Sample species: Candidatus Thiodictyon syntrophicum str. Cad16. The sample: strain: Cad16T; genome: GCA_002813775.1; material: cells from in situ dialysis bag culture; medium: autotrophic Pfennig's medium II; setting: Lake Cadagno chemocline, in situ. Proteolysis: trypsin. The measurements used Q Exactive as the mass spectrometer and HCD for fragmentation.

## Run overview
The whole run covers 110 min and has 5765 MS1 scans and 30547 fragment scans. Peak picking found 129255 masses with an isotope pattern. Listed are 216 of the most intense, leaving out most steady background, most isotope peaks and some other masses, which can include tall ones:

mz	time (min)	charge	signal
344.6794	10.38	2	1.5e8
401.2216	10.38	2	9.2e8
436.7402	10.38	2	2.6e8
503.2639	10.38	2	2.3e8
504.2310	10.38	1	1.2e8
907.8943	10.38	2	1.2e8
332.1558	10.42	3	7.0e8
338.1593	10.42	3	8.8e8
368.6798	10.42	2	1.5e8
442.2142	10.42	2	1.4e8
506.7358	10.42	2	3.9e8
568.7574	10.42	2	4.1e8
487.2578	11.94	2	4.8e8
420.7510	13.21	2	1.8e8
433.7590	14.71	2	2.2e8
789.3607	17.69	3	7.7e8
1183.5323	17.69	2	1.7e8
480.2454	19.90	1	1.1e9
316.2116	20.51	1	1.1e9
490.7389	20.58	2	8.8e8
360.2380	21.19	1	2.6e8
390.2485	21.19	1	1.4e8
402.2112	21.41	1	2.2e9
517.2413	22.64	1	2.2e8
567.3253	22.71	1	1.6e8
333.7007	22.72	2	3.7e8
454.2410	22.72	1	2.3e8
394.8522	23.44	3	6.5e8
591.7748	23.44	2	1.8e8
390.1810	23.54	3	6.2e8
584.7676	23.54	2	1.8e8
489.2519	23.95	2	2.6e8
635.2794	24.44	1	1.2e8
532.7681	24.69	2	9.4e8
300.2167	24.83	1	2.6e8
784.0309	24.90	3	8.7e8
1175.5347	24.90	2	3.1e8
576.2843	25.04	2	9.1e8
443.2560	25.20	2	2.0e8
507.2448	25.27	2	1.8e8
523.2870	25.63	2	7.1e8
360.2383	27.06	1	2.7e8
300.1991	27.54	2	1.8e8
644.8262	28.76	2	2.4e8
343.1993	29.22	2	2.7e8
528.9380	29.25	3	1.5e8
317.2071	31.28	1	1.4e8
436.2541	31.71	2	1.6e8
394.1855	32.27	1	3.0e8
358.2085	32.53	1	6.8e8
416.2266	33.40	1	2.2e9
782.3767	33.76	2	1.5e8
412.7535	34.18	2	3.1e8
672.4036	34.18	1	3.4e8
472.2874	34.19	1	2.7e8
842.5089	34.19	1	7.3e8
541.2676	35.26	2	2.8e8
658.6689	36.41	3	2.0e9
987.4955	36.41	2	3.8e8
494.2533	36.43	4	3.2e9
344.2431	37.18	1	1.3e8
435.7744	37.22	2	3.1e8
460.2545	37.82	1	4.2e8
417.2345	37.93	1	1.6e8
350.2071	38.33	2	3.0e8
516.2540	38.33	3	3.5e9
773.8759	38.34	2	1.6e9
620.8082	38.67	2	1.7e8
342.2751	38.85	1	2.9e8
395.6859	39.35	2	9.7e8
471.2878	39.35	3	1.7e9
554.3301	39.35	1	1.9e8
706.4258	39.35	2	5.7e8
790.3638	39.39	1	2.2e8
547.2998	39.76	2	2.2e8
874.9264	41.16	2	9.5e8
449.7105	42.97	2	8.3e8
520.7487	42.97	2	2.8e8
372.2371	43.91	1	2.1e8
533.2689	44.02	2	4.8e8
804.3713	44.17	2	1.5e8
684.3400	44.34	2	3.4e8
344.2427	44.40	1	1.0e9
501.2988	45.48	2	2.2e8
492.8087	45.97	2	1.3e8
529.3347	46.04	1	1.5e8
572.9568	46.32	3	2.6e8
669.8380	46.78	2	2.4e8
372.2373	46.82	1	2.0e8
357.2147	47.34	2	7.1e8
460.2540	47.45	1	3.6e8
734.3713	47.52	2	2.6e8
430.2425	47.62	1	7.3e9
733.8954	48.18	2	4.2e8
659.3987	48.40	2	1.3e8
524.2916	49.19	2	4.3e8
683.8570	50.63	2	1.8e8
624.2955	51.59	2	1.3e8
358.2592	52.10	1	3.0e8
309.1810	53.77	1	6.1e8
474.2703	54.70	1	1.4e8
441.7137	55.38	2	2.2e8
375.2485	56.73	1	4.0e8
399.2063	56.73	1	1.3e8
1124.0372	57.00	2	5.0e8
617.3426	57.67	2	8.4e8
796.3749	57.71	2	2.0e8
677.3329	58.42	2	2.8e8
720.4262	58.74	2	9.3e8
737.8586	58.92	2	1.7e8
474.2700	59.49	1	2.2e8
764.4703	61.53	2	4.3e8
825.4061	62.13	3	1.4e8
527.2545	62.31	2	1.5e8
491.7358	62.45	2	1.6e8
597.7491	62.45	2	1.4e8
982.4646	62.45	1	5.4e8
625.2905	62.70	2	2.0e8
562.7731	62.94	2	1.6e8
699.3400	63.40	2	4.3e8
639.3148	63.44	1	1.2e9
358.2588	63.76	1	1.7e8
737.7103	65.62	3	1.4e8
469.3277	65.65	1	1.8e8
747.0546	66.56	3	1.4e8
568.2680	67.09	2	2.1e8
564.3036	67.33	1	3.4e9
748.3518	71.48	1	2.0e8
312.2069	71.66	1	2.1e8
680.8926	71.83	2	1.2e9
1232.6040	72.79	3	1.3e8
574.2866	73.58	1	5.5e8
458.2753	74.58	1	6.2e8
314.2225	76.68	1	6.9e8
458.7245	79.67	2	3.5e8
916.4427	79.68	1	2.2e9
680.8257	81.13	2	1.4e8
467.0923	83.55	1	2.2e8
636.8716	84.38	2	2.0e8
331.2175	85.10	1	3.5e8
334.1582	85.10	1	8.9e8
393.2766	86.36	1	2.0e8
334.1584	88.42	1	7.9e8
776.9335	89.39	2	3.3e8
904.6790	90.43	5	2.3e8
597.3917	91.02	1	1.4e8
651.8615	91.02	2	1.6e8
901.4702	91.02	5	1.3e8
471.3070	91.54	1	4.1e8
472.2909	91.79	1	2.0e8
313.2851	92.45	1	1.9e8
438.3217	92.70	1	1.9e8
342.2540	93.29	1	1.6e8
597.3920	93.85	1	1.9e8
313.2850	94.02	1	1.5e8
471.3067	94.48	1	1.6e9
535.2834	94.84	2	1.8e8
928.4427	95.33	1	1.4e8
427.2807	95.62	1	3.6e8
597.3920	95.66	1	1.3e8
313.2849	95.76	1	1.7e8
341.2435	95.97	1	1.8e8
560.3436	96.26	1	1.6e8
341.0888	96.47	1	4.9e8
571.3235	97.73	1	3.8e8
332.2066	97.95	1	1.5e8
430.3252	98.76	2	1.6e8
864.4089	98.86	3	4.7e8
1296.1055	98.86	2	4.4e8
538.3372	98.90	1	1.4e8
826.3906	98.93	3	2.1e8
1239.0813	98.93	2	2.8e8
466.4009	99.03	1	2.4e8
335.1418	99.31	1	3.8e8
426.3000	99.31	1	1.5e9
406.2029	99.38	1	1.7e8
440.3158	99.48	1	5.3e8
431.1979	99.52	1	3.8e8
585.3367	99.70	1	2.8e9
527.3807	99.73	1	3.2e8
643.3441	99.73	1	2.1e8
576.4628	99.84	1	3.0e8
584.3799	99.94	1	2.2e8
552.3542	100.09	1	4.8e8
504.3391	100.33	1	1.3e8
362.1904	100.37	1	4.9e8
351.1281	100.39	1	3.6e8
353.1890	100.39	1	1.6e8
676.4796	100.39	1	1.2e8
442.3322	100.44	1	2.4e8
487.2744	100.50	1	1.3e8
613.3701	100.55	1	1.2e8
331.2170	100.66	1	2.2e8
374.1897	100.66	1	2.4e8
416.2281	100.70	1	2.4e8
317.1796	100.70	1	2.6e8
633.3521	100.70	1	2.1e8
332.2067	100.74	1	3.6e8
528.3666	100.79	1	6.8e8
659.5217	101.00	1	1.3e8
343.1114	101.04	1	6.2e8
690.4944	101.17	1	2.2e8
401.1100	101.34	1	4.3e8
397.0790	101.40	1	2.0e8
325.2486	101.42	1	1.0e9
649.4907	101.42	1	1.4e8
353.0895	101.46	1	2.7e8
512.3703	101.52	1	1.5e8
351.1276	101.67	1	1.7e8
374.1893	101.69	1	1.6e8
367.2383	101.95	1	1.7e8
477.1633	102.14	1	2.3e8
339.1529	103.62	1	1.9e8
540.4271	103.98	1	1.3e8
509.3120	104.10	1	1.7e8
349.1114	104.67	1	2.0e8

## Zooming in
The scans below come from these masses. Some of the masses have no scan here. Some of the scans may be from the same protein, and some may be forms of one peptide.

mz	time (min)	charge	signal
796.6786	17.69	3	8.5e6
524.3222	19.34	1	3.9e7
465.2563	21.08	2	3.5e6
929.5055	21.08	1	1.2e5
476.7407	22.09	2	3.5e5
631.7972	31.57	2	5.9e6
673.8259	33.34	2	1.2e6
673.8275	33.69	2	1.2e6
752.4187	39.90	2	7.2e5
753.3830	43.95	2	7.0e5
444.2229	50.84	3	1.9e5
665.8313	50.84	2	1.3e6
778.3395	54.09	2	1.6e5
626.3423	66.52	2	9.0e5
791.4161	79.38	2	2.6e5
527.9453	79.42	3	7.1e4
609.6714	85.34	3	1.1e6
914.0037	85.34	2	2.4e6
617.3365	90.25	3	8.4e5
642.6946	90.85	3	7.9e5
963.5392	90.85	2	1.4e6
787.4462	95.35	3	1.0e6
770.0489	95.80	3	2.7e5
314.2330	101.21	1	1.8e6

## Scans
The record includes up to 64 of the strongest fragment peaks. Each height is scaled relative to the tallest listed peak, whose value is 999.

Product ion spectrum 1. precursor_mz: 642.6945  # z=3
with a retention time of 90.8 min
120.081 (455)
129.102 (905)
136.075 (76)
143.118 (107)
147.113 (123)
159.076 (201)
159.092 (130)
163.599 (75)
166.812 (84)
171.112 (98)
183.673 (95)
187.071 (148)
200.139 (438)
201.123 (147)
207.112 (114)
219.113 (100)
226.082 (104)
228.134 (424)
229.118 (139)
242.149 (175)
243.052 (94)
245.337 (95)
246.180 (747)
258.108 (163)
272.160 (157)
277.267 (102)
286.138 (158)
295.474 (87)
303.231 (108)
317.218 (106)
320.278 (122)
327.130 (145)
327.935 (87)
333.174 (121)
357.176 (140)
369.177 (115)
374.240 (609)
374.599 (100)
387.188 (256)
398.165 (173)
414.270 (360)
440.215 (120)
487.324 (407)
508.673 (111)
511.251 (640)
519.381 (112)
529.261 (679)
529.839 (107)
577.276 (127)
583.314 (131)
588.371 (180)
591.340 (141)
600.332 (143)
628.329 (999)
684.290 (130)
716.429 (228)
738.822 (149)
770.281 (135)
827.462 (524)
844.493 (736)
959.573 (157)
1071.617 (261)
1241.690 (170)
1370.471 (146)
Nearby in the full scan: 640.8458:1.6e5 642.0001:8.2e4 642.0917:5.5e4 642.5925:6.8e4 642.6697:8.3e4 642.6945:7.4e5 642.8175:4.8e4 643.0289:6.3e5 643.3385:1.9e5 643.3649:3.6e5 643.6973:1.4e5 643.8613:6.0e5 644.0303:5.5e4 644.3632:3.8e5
Assigned peaks:
246.180: y2 +KV
317.218: y3 +A
374.240: y4 +G
487.324: y5 +L
588.371: y6 +T
716.429: y7 +Q
844.493: y8 +Q
1071.617: y10 +NI
159.076: b2 +TG
272.160: b3 +L
387.188: b4 +D
529.261: b6 +AA
628.329: b7 +V
827.462: y8-NH3
591.340: y11-H2O 2+
369.177: b4-H2O
440.215: b5-H2O
511.251: b6-H2O
600.332: a7
143.118: GL-CO internal
171.112: GL internal
187.071: DA internal
200.139: AK internal
201.123: LD-CO internal
228.134: VQ internal
229.118: LD internal
242.149: IQ internal
258.108: DAA internal
286.138: GLD internal
357.176: GLDA internal
Candidate sequences: {"TGLDAAVVQNIQQTLGAKV": 0.99}

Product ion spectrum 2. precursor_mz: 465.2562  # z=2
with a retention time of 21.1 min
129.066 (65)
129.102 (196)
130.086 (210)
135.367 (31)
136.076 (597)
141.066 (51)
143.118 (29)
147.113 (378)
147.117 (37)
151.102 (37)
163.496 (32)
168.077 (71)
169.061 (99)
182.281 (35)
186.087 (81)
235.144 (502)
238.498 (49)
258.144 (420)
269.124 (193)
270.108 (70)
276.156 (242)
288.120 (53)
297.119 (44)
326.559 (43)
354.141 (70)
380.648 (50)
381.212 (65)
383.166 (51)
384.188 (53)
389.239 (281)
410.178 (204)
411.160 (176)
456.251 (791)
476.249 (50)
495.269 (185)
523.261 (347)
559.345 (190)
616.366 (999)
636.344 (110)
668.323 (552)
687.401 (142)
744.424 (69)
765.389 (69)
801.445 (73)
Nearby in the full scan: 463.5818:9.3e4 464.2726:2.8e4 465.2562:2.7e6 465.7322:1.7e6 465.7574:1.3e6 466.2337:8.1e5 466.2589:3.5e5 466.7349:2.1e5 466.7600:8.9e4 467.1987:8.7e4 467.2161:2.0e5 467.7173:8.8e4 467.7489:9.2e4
Assigned peaks:
147.113: y1 +K
276.156: y2 +E
389.239: y3 +L
559.345: y5 +GI
616.366: y6 +G
687.401: y7 +A
744.424: y8 +G
801.445: y9 +G
186.087: b2 +QG
129.102: y1-H2O
130.086: y1-NH3
258.144: y2-H2O
168.077: b2-H2O
169.061: b2-NH3
297.119: b4-NH3
354.141: b5-NH3
410.178: b6-H2O
411.160: b6-NH3
523.261: b7-H2O
636.344: b8-H2O
765.389: b9-H2O
456.251: prec-H2O 2+
129.066: GA internal
Candidate sequences: {"QGGAGGILEK": 0.99}

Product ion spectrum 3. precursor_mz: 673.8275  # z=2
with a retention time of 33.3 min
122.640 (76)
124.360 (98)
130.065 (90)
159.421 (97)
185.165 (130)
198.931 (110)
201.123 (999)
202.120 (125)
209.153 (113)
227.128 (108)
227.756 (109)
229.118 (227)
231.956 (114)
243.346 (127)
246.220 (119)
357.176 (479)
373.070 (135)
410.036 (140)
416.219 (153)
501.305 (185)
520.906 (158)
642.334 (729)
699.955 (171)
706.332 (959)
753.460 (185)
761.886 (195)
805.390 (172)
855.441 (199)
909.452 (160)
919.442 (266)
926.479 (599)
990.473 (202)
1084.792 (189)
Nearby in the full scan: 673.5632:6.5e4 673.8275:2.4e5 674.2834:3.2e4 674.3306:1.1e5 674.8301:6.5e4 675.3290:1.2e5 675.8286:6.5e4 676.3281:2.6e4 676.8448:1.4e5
Assigned peaks:
706.332: y6
805.390: y7 +V
919.442: y8 +N
990.473: y9 +A
229.118: b2 +DL
357.176: b3 +Q
642.334: y6-CH4SO
855.441: y8-CH4SO
926.479: y9-CH4SO
201.123: a2
Candidate sequences: {"DLQANVGNM(+15.99)VNR": 0.90}

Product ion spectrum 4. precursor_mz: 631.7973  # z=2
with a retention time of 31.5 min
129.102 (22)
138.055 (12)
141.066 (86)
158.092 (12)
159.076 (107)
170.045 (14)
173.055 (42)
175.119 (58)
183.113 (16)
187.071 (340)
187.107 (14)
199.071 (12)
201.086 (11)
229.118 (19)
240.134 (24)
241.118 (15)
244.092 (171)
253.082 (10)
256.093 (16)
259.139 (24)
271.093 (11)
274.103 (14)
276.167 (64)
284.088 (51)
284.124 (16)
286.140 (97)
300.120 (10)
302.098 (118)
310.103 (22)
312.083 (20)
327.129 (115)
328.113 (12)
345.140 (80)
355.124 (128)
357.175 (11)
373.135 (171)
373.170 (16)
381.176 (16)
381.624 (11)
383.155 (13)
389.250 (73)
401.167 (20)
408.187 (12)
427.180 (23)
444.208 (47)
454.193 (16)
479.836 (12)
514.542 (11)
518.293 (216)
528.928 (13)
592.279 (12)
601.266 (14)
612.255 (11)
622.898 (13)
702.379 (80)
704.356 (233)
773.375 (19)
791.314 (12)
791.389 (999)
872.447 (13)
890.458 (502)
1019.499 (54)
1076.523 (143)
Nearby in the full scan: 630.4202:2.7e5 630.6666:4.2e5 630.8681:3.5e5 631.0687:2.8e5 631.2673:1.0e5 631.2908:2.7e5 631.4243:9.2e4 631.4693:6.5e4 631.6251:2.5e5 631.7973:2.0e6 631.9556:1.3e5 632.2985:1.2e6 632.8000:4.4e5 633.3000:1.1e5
Assigned peaks:
175.119: y1 +R
276.167: y2 +T
389.250: y3 +I
518.293: y4 +E
704.356: y6 +AD
791.389: y7 +S
890.458: y8 +V
1019.499: y9 +E
1076.523: y10 +G
187.071: b2 +AD
244.092: b3 +G
373.135: b4 +E
158.092: y1-NH3
259.139: y2-NH3
773.375: y7-H2O
872.447: y8-H2O
355.124: b4-H2O
454.193: b5-H2O
159.076: a2
345.140: a4
173.055: DG internal
187.107: VS internal
229.118: EV internal
256.093: SAD-H2O internal
274.103: SAD internal
284.088: DGE-H2O internal
286.140: GEV internal
302.098: DGE internal
373.170: GEVS internal
401.167: DGEV internal
Candidate sequences: {"ADGEVSADEITR": 0.99}

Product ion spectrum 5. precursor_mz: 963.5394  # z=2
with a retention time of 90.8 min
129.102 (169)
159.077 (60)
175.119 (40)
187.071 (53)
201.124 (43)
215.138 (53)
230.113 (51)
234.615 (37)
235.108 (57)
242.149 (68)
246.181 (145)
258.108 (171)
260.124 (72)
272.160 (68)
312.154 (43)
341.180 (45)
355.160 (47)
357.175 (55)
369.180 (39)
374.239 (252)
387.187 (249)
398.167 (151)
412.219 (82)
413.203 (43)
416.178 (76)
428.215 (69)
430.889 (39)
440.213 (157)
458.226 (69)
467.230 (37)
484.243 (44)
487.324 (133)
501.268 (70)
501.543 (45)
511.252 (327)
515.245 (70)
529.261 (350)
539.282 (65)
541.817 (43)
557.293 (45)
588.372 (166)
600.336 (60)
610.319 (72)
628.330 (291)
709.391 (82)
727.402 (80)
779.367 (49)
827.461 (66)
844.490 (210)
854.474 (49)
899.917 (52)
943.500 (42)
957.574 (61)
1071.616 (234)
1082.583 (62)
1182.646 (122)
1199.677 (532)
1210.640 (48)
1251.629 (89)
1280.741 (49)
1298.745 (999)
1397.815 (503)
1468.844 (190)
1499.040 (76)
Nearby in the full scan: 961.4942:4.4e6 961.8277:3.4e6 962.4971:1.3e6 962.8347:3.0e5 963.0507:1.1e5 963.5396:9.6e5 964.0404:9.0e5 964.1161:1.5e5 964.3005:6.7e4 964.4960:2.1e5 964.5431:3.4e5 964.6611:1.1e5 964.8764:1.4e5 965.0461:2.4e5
Same neutral mass as scan 1, at another charge and at about the same time. The peaks in common include that scan's b6, b7, y2, y4, y5, y6, y8 and y10.
Assigned peaks:
246.181: y2 +KV
374.239: y4 +GA
487.324: y5 +L
588.372: y6 +T
844.490: y8 +QQ
957.574: y9 +I
1071.616: y10 +N
1199.677: y11 +Q
600.336: y11 2+
1298.745: y12 +V
1397.815: y13 +V
1468.844: y14 +A
159.077: b2 +TG
272.160: b3 +L
387.187: b4 +D
458.226: b5 +A
529.261: b6 +A
628.330: b7 +V
727.402: b8 +V
1082.583: b11 +QNI
1210.640: b12 +Q
827.461: y8-NH3
1182.646: y11-NH3
1280.741: y12-H2O
369.180: b4-H2O
440.213: b5-H2O
511.252: b6-H2O
610.319: b7-H2O
709.391: b8-H2O
501.268: a6
187.071: DA internal
215.138: TL internal
230.113: QT internal
242.149: IQ internal
258.108: DAA internal
357.175: GLDA internal
Candidate sequences: {"TGLDAAVVQNIQQTLGAKV": 0.99}

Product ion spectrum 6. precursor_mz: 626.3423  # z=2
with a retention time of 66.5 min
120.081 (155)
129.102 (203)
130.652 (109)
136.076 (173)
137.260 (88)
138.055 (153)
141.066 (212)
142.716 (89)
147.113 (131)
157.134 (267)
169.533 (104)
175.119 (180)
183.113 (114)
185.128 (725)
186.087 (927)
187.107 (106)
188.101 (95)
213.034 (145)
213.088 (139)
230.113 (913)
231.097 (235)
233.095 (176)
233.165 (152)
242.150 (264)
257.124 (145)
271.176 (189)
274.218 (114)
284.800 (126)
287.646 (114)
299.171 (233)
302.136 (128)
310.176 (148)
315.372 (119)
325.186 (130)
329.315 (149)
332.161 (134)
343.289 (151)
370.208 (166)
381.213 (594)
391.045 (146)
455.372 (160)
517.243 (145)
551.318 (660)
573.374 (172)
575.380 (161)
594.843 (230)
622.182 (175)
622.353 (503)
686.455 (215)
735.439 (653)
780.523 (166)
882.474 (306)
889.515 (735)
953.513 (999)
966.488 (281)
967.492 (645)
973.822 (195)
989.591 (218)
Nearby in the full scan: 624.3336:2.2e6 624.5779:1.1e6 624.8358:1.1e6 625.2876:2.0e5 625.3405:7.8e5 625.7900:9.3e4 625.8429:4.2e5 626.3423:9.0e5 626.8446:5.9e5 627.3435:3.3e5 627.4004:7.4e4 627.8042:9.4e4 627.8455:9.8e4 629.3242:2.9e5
Assigned peaks:
147.113: y1 +K
310.176: y2 +Y
381.213: y3 +A
551.318: y5 +GI
622.353: y6 +A
735.439: y7 +L
882.474: y8 +M(+15.99)
953.513: y9 +A
186.087: b3 +GGA
299.171: b4 +L
370.208: b5 +A
517.243: b6 +M(+15.99)
129.102: y1-H2O
889.515: y9-CH4SO
271.176: a4
242.150: GAL internal
332.161: LAM(+15.99) internal
136.076: Imm-Y
Candidate sequences: {"GGALAM(+15.99)LAGIAYK": 0.99}

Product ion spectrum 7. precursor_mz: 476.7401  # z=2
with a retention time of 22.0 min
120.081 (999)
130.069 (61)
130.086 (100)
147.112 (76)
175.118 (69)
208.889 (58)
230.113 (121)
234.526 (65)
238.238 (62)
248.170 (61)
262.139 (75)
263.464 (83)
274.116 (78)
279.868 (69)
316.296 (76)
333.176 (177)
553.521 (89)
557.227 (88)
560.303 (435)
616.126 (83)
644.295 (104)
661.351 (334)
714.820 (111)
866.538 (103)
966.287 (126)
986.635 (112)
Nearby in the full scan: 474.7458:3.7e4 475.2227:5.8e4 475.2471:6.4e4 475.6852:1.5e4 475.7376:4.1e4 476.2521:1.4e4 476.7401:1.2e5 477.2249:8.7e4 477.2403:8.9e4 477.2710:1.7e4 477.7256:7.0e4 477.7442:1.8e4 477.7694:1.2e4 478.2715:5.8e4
Assigned peaks:
147.112: y1 +K
262.139: y2 +D
333.176: y3 +A
560.303: y6 +GAV
661.351: y7 +T
130.086: y1-NH3
274.116: b3-H2O
230.113: TGA internal
120.081: Imm-F
Candidate sequences: {"GSFTGAVADK": 0.99}

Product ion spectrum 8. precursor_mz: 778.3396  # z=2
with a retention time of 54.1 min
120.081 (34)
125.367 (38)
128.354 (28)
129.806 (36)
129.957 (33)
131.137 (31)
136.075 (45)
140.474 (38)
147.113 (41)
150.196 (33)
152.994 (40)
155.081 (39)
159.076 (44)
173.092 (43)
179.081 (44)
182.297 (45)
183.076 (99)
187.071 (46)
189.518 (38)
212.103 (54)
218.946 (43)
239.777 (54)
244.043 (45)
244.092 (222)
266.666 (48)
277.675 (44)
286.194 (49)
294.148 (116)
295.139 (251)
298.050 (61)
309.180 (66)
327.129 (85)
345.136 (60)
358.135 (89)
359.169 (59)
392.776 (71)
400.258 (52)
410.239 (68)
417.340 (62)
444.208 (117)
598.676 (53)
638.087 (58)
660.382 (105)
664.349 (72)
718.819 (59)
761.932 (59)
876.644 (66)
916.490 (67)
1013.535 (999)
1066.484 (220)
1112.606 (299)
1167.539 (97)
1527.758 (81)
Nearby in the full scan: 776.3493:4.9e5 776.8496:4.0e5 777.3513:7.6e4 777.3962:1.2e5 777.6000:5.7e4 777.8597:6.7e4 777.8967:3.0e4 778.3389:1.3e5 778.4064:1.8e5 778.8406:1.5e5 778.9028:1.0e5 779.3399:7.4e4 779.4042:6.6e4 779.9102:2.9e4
Assigned peaks:
147.113: y1 +K
294.148: y2 +M(+15.99)
664.349: y5 +AWI
1066.484: y9
1167.539: y10 +T
183.076: b2-H2O
173.092: a2
Candidate sequences: {"EAGMTGDTEAWIM(+15.99)K": 0.75}

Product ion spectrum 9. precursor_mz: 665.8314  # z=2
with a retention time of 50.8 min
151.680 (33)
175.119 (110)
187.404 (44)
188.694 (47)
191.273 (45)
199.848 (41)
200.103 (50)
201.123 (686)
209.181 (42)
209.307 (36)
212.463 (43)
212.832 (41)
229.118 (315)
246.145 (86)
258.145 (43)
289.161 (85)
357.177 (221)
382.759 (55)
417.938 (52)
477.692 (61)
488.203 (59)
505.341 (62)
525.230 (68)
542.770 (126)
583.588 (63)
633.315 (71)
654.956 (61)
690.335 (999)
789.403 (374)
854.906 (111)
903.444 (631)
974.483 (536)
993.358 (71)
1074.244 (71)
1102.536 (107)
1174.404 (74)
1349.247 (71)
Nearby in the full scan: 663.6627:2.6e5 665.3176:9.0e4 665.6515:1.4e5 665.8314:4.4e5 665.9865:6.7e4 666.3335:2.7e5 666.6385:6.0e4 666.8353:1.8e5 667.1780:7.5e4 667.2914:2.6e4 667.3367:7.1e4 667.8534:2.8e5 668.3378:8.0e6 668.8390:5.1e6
Compared with scan 3, the neutral mass is about 15.99 Da lighter. Shared peaks include scan 3's b2 and b3. Shifted by that mass: scan 3's y6 to 690.335, y7 to 789.403, y8 to 903.444, y9 to 974.483.
Assigned peaks:
175.119: y1 +R
289.161: y2 +N
633.315: y5 +NMV
690.335: y6 +G
789.403: y7 +V
903.444: y8 +N
974.483: y9 +A
1102.536: y10 +Q
229.118: b2 +DL
357.177: b3 +Q
525.230: b5-NH3
201.123: a2
200.103: QA internal
Candidate sequences: {"DLQANVGNMVNR": 0.99}

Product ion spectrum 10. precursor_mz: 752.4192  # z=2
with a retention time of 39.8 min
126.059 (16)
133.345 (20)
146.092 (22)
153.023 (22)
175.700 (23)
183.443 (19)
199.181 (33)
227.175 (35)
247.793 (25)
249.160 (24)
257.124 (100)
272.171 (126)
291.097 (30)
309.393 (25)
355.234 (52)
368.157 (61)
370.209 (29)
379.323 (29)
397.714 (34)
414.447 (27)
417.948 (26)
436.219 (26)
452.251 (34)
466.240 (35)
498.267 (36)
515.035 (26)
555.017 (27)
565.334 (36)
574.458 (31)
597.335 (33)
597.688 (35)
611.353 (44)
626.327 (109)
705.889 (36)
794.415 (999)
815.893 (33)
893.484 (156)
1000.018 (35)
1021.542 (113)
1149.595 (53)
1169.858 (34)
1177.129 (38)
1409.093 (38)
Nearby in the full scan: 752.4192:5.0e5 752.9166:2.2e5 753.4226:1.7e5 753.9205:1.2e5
Assigned peaks:
272.171: y2 +PR
626.327: y6
794.415: y8 +PA
397.714: y8 2+
893.484: y9 +V
1021.542: y10 +Q
1149.595: y11 +Q
227.175: b2 +IL
355.234: b3 +Q
611.353: b5 +QQ
199.181: a2
257.124: QQ internal
370.209: LQQ internal
498.267: LQQQ internal
Candidate sequences: {"ILQQQVPAPGAEPR": 0.99}

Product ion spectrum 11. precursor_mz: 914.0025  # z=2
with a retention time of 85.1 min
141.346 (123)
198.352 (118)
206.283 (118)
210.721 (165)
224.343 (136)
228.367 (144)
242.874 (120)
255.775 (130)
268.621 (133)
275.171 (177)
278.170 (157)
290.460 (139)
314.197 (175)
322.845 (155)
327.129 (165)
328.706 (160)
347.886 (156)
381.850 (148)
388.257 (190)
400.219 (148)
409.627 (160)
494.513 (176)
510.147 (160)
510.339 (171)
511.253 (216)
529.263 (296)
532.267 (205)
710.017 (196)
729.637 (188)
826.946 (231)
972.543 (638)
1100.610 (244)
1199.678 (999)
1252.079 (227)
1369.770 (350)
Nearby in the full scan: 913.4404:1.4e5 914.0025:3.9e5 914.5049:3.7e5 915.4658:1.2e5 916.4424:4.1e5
Relative to scan 1, this peptide measures about 99.07 Da lighter. Shared peaks include scan 1's b6. Shifted by that mass: scan 1's y4 to 275.171 (y3 here), y5 to 388.257 (y4 here), y10 to 972.543 (y9 here).
Assigned peaks:
275.171: y3 +GAK
388.257: y4 +L
972.543: y9
1100.610: y10 +Q
1199.678: y11 +V
1369.770: y13 +AV
529.263: b6
511.253: b6-H2O
400.219: QTLG internal
Candidate sequences: {"TGLDAAVVQNIQQTLGAK": 0.90}

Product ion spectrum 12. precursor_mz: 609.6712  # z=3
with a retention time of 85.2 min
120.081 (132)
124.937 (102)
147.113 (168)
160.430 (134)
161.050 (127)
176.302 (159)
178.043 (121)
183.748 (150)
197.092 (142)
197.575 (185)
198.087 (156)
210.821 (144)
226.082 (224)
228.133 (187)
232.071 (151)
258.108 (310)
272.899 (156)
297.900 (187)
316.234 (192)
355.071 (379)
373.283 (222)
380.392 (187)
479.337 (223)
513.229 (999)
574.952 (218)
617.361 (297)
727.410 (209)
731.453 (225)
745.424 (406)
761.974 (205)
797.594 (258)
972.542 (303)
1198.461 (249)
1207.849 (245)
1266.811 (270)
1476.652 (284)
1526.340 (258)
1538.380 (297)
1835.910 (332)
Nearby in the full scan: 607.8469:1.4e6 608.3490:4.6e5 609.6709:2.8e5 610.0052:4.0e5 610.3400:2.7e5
Relative to scan 1, this peptide measures about 99.07 Da lighter. Moved by the same mass: that scan's y2 to 147.113 (y1 here), y7 to 617.361 (y6 here), y8 to 745.424 (y7 here), y10 to 972.542 (y9 here).
Assigned peaks:
147.113: y1 +K
617.361: y6
745.424: y7 +Q
972.542: y9 +NI
727.410: b8
Candidate sequences: {"TGLDAAVVQNIQQTLGAK": 0.90}

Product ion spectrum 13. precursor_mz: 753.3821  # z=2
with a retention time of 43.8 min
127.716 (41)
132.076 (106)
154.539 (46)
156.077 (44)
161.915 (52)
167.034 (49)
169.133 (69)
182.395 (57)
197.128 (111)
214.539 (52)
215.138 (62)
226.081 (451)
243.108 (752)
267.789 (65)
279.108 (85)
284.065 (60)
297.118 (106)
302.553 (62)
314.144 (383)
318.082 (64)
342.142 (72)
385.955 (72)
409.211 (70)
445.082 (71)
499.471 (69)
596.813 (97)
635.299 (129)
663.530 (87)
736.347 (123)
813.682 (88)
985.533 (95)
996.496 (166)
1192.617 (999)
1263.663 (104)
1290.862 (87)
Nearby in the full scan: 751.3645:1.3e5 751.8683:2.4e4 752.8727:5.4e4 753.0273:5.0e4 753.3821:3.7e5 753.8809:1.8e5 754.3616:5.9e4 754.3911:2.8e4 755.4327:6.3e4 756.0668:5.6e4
Assigned peaks:
635.299: y7
736.347: y8 +T
996.496: y10 +FI
1192.617: y12 +PV
596.813: y12 2+
1263.663: y13 +A
243.108: b2 +NQ
314.144: b3 +A
226.081: b2-NH3
297.118: b3-NH3
169.133: PV-CO internal
197.128: PV internal
215.138: IT internal
Candidate sequences: {"NQAPVFITGESGTGK": 0.90}

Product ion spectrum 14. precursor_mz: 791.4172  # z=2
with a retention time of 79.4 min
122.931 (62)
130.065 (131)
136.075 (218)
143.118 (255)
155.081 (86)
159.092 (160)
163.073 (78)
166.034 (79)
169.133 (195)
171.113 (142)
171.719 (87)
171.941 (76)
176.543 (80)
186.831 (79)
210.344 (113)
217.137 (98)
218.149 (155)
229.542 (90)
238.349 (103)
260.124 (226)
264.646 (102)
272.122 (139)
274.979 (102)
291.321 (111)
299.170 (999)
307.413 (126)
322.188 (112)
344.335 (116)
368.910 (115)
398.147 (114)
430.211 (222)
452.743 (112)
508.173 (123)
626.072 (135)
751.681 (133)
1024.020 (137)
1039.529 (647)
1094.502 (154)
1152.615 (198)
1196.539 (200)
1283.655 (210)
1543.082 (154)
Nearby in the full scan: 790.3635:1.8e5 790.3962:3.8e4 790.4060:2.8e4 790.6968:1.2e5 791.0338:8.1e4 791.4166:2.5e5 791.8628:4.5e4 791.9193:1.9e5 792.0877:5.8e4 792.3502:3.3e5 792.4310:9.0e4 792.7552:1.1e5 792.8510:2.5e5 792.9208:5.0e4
Assigned peaks:
218.149: y2 +AK
1039.529: y9
1152.615: y10 +I
1283.655: y11 +M
171.113: b2 +GI
299.170: b3 +Q
430.211: b4 +M
143.118: a2
136.075: Imm-Y
Candidate sequences: {"GIQMITVETLYDAK": 0.90}

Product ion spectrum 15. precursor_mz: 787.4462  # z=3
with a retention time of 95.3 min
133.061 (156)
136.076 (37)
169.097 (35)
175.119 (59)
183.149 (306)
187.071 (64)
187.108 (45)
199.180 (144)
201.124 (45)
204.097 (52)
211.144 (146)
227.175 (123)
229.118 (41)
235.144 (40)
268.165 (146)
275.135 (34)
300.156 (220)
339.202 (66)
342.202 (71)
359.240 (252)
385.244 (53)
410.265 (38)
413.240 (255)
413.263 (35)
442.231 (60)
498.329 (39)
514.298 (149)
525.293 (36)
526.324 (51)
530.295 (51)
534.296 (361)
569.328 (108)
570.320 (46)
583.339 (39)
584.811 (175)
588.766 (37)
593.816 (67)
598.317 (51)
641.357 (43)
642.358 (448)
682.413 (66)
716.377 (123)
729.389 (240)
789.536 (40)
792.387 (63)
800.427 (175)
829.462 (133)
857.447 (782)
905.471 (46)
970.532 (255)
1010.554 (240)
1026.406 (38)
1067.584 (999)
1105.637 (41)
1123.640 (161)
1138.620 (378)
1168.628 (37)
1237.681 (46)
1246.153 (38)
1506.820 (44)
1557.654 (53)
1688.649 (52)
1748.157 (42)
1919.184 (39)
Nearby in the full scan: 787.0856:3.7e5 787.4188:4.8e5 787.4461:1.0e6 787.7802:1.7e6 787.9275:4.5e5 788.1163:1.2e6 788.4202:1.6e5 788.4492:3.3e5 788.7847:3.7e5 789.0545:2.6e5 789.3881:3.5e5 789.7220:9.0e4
Assigned peaks:
175.119: y1 +R
359.240: y3 +IA
642.358: y6 +PAD
729.389: y7 +S
800.427: y8 +A
857.447: y9 +G
970.532: y10 +L
1067.584: y11 +P
534.296: y11 2+
1138.620: y12 +A
1237.681: y13 +V
227.175: b2 +LL
342.202: b3 +D
413.240: b4 +A
526.324: b5 +I
583.339: b6 +G
682.413: b7 +V
1010.554: b10 +DVN
1123.640: b11 +L
525.293: y11-H2O 2+
199.180: a2
385.244: a4
498.329: a5
169.097: AP internal
183.149: PL-CO internal
187.071: DA internal
201.124: LD-CO internal
211.144: PL internal
229.118: LD internal
268.165: VAP internal
300.156: LDA internal
339.202: APLG internal
442.231: DVNL internal
Candidate sequences: {"LLDAIGVDVNLVAPLGASPADIAR": 0.99}

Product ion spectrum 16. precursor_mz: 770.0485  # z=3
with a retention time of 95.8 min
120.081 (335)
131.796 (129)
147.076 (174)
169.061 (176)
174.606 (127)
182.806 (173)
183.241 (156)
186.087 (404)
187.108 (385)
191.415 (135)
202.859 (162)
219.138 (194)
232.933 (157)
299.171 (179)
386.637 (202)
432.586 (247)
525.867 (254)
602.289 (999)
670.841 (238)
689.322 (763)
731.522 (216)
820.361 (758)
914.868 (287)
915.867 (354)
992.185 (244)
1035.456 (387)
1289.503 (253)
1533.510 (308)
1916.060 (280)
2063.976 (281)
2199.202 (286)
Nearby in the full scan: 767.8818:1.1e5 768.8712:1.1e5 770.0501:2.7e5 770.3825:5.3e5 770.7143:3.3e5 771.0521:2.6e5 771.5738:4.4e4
Assigned peaks:
602.289: y6
689.322: y7 +S
820.361: y8 +M
1035.456: y10 +NT
186.087: b2 +AN
299.171: b3 +L
169.061: b2-NH3
120.081: Imm-F
Candidate sequences: {"ANLSELVGTFIQNTMSPSGGER": 0.90}

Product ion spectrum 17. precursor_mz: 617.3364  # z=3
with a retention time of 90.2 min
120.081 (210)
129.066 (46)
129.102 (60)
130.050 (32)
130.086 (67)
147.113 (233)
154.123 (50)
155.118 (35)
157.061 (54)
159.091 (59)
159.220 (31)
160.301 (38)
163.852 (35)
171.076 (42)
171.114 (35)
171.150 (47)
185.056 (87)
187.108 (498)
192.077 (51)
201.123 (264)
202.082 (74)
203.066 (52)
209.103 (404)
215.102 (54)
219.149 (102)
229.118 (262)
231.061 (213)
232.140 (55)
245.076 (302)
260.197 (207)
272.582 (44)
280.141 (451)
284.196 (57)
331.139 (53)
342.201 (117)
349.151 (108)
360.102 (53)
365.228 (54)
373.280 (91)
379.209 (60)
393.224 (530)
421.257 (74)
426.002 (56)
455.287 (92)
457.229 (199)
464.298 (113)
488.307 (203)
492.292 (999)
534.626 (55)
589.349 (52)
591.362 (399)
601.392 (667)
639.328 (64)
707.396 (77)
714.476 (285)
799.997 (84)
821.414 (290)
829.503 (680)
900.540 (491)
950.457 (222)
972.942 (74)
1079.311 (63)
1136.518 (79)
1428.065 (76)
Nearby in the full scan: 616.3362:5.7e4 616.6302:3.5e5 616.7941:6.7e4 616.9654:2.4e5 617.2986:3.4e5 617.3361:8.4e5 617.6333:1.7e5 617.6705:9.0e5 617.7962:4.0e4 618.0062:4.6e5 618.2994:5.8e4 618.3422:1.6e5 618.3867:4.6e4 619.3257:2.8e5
Assigned peaks:
147.113: y1 +K
260.197: y2 +L
373.280: y3 +L
488.307: y4 +D
601.392: y5 +L
714.476: y6 +I
829.503: y7 +D
900.540: y8 +A
209.103: b2 +AH
280.141: b3 +A
393.224: b4 +L
492.292: b5 +V
591.362: b6 +V
821.414: b8 +DD
950.457: b9 +E
1136.518: b11 +AD
129.102: y1-H2O
130.086: y1-NH3
365.228: a4
464.298: a5
187.108: VD-CO internal
201.123: DI-CO internal
203.066: DD-CO internal
215.102: VD internal
229.118: DI internal
231.061: DD internal
245.076: DE internal
284.196: ALV internal
342.201: DIL internal
360.102: DDE internal
421.257: HALV internal
455.287: ILDL internal
457.229: DILD internal
Candidate sequences: {"AHALVVDDEADILDLLK": 0.99}

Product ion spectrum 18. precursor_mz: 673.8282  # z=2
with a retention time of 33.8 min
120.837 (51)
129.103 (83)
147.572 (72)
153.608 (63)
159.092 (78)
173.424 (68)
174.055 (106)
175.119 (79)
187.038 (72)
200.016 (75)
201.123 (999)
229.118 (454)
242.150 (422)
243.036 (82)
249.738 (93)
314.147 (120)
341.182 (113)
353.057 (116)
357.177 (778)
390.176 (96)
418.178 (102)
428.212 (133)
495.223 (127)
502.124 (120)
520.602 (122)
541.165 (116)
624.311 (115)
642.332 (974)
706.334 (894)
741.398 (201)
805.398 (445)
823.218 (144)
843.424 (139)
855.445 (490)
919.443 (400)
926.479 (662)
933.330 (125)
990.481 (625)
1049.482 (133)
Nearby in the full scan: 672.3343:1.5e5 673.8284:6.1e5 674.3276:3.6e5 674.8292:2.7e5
Same precursor as scan 3. Recurring here: scan 3's b2, b3, y6, y7, y8 and y9.
Assigned peaks:
175.119: y1 +R
706.334: y6
805.398: y7 +V
919.443: y8 +N
990.481: y9 +A
229.118: b2 +DL
357.177: b3 +Q
428.212: b4 +A
642.332: y6-CH4SO
741.398: y7-CH4SO
855.445: y8-CH4SO
926.479: y9-CH4SO
201.123: a2
242.150: LQ internal
314.147: QAN internal
418.178: VGNM(+15.99) internal
Candidate sequences: {"DLQANVGNM(+15.99)VNR": 0.99}

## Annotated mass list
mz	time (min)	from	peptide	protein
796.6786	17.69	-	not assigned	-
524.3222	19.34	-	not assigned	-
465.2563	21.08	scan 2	QGGAGGILEK	Protein YebE (A0A2K8UDH2)
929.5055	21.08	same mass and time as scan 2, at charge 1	QGGAGGILEK	Protein YebE (A0A2K8UDH2)
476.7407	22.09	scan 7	GSFTGAVADK	Sigma-54-dependent Fis family transcriptional regulator (A0A2K8U2A0)
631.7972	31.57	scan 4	ADGEVSADEITR	Protein YebE (A0A2K8UDH2)
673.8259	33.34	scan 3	DLQANVGNM(+15.99)VNR	Protein YebE (A0A2K8UDH2)
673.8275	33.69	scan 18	DLQANVGNM(+15.99)VNR	Protein YebE (A0A2K8UDH2)
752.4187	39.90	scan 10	ILQQQVPAPGAEPR	bchB
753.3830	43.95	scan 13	NQAPVFITGESGTGK	Sigma-54-dependent Fis family transcriptional regulator (A0A2K8U2A0)
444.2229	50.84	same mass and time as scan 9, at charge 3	DLQANVGNMVNR	Protein YebE (A0A2K8UDH2)
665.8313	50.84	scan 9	DLQANVGNMVNR	Protein YebE (A0A2K8UDH2)
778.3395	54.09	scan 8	EAGMTGDTEAWIM(+15.99)K (uncertain)	Protein YebE (A0A2K8UDH2), if the peptide is right
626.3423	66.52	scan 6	GGALAM(+15.99)LAGIAYK	Protein YebE (A0A2K8UDH2)
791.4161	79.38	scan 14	GIQMITVETLYDAK	bchB
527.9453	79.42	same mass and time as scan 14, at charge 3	GIQMITVETLYDAK	bchB
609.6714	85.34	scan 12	TGLDAAVVQNIQQTLGAK	Protein YebE (A0A2K8UDH2)
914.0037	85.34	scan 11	TGLDAAVVQNIQQTLGAK	Protein YebE (A0A2K8UDH2)
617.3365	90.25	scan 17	AHALVVDDEADILDLLK	Sigma-54-dependent Fis family transcriptional regulator (A0A2K8U2A0)
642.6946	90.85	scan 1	TGLDAAVVQNIQQTLGAKV	Protein YebE (A0A2K8UDH2)
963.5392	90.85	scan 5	TGLDAAVVQNIQQTLGAKV	Protein YebE (A0A2K8UDH2)
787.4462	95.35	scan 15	LLDAIGVDVNLVAPLGASPADIAR	bchB
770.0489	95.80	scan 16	ANLSELVGTFIQNTMSPSGGER	Protein YebE (A0A2K8UDH2)
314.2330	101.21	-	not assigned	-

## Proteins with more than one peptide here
- Scans 1, 2, 3, 4, 5, 6, 9, 11, 12, 16 and 18: 7 peptides of Protein YebE (THSYN_23620, A0A2K8UDH2, Candidatus Thiodictyon). These scans cover residues 2-23, 30-51, 94-106, 161-172 and 242-260 of its 260 residues. Scan 8 may belong here too.
- Scans 7, 13 and 17: 3 peptides of Sigma-54-dependent Fis family transcriptional regulator (THSYN_00895, A0A2K8U2A0, Candidatus Thiodictyon). These scans cover residues 4-20, 158-172 and 213-222 of its 448 residues.
- Scans 10, 14 and 15: 3 peptides of Light-independent protochlorophyllide reductase subunit B (bchB, A0A2K8UIP3, Candidatus Thiodictyon). These scans cover residues 144-157, 193-216 and 518-531 of its 536 residues.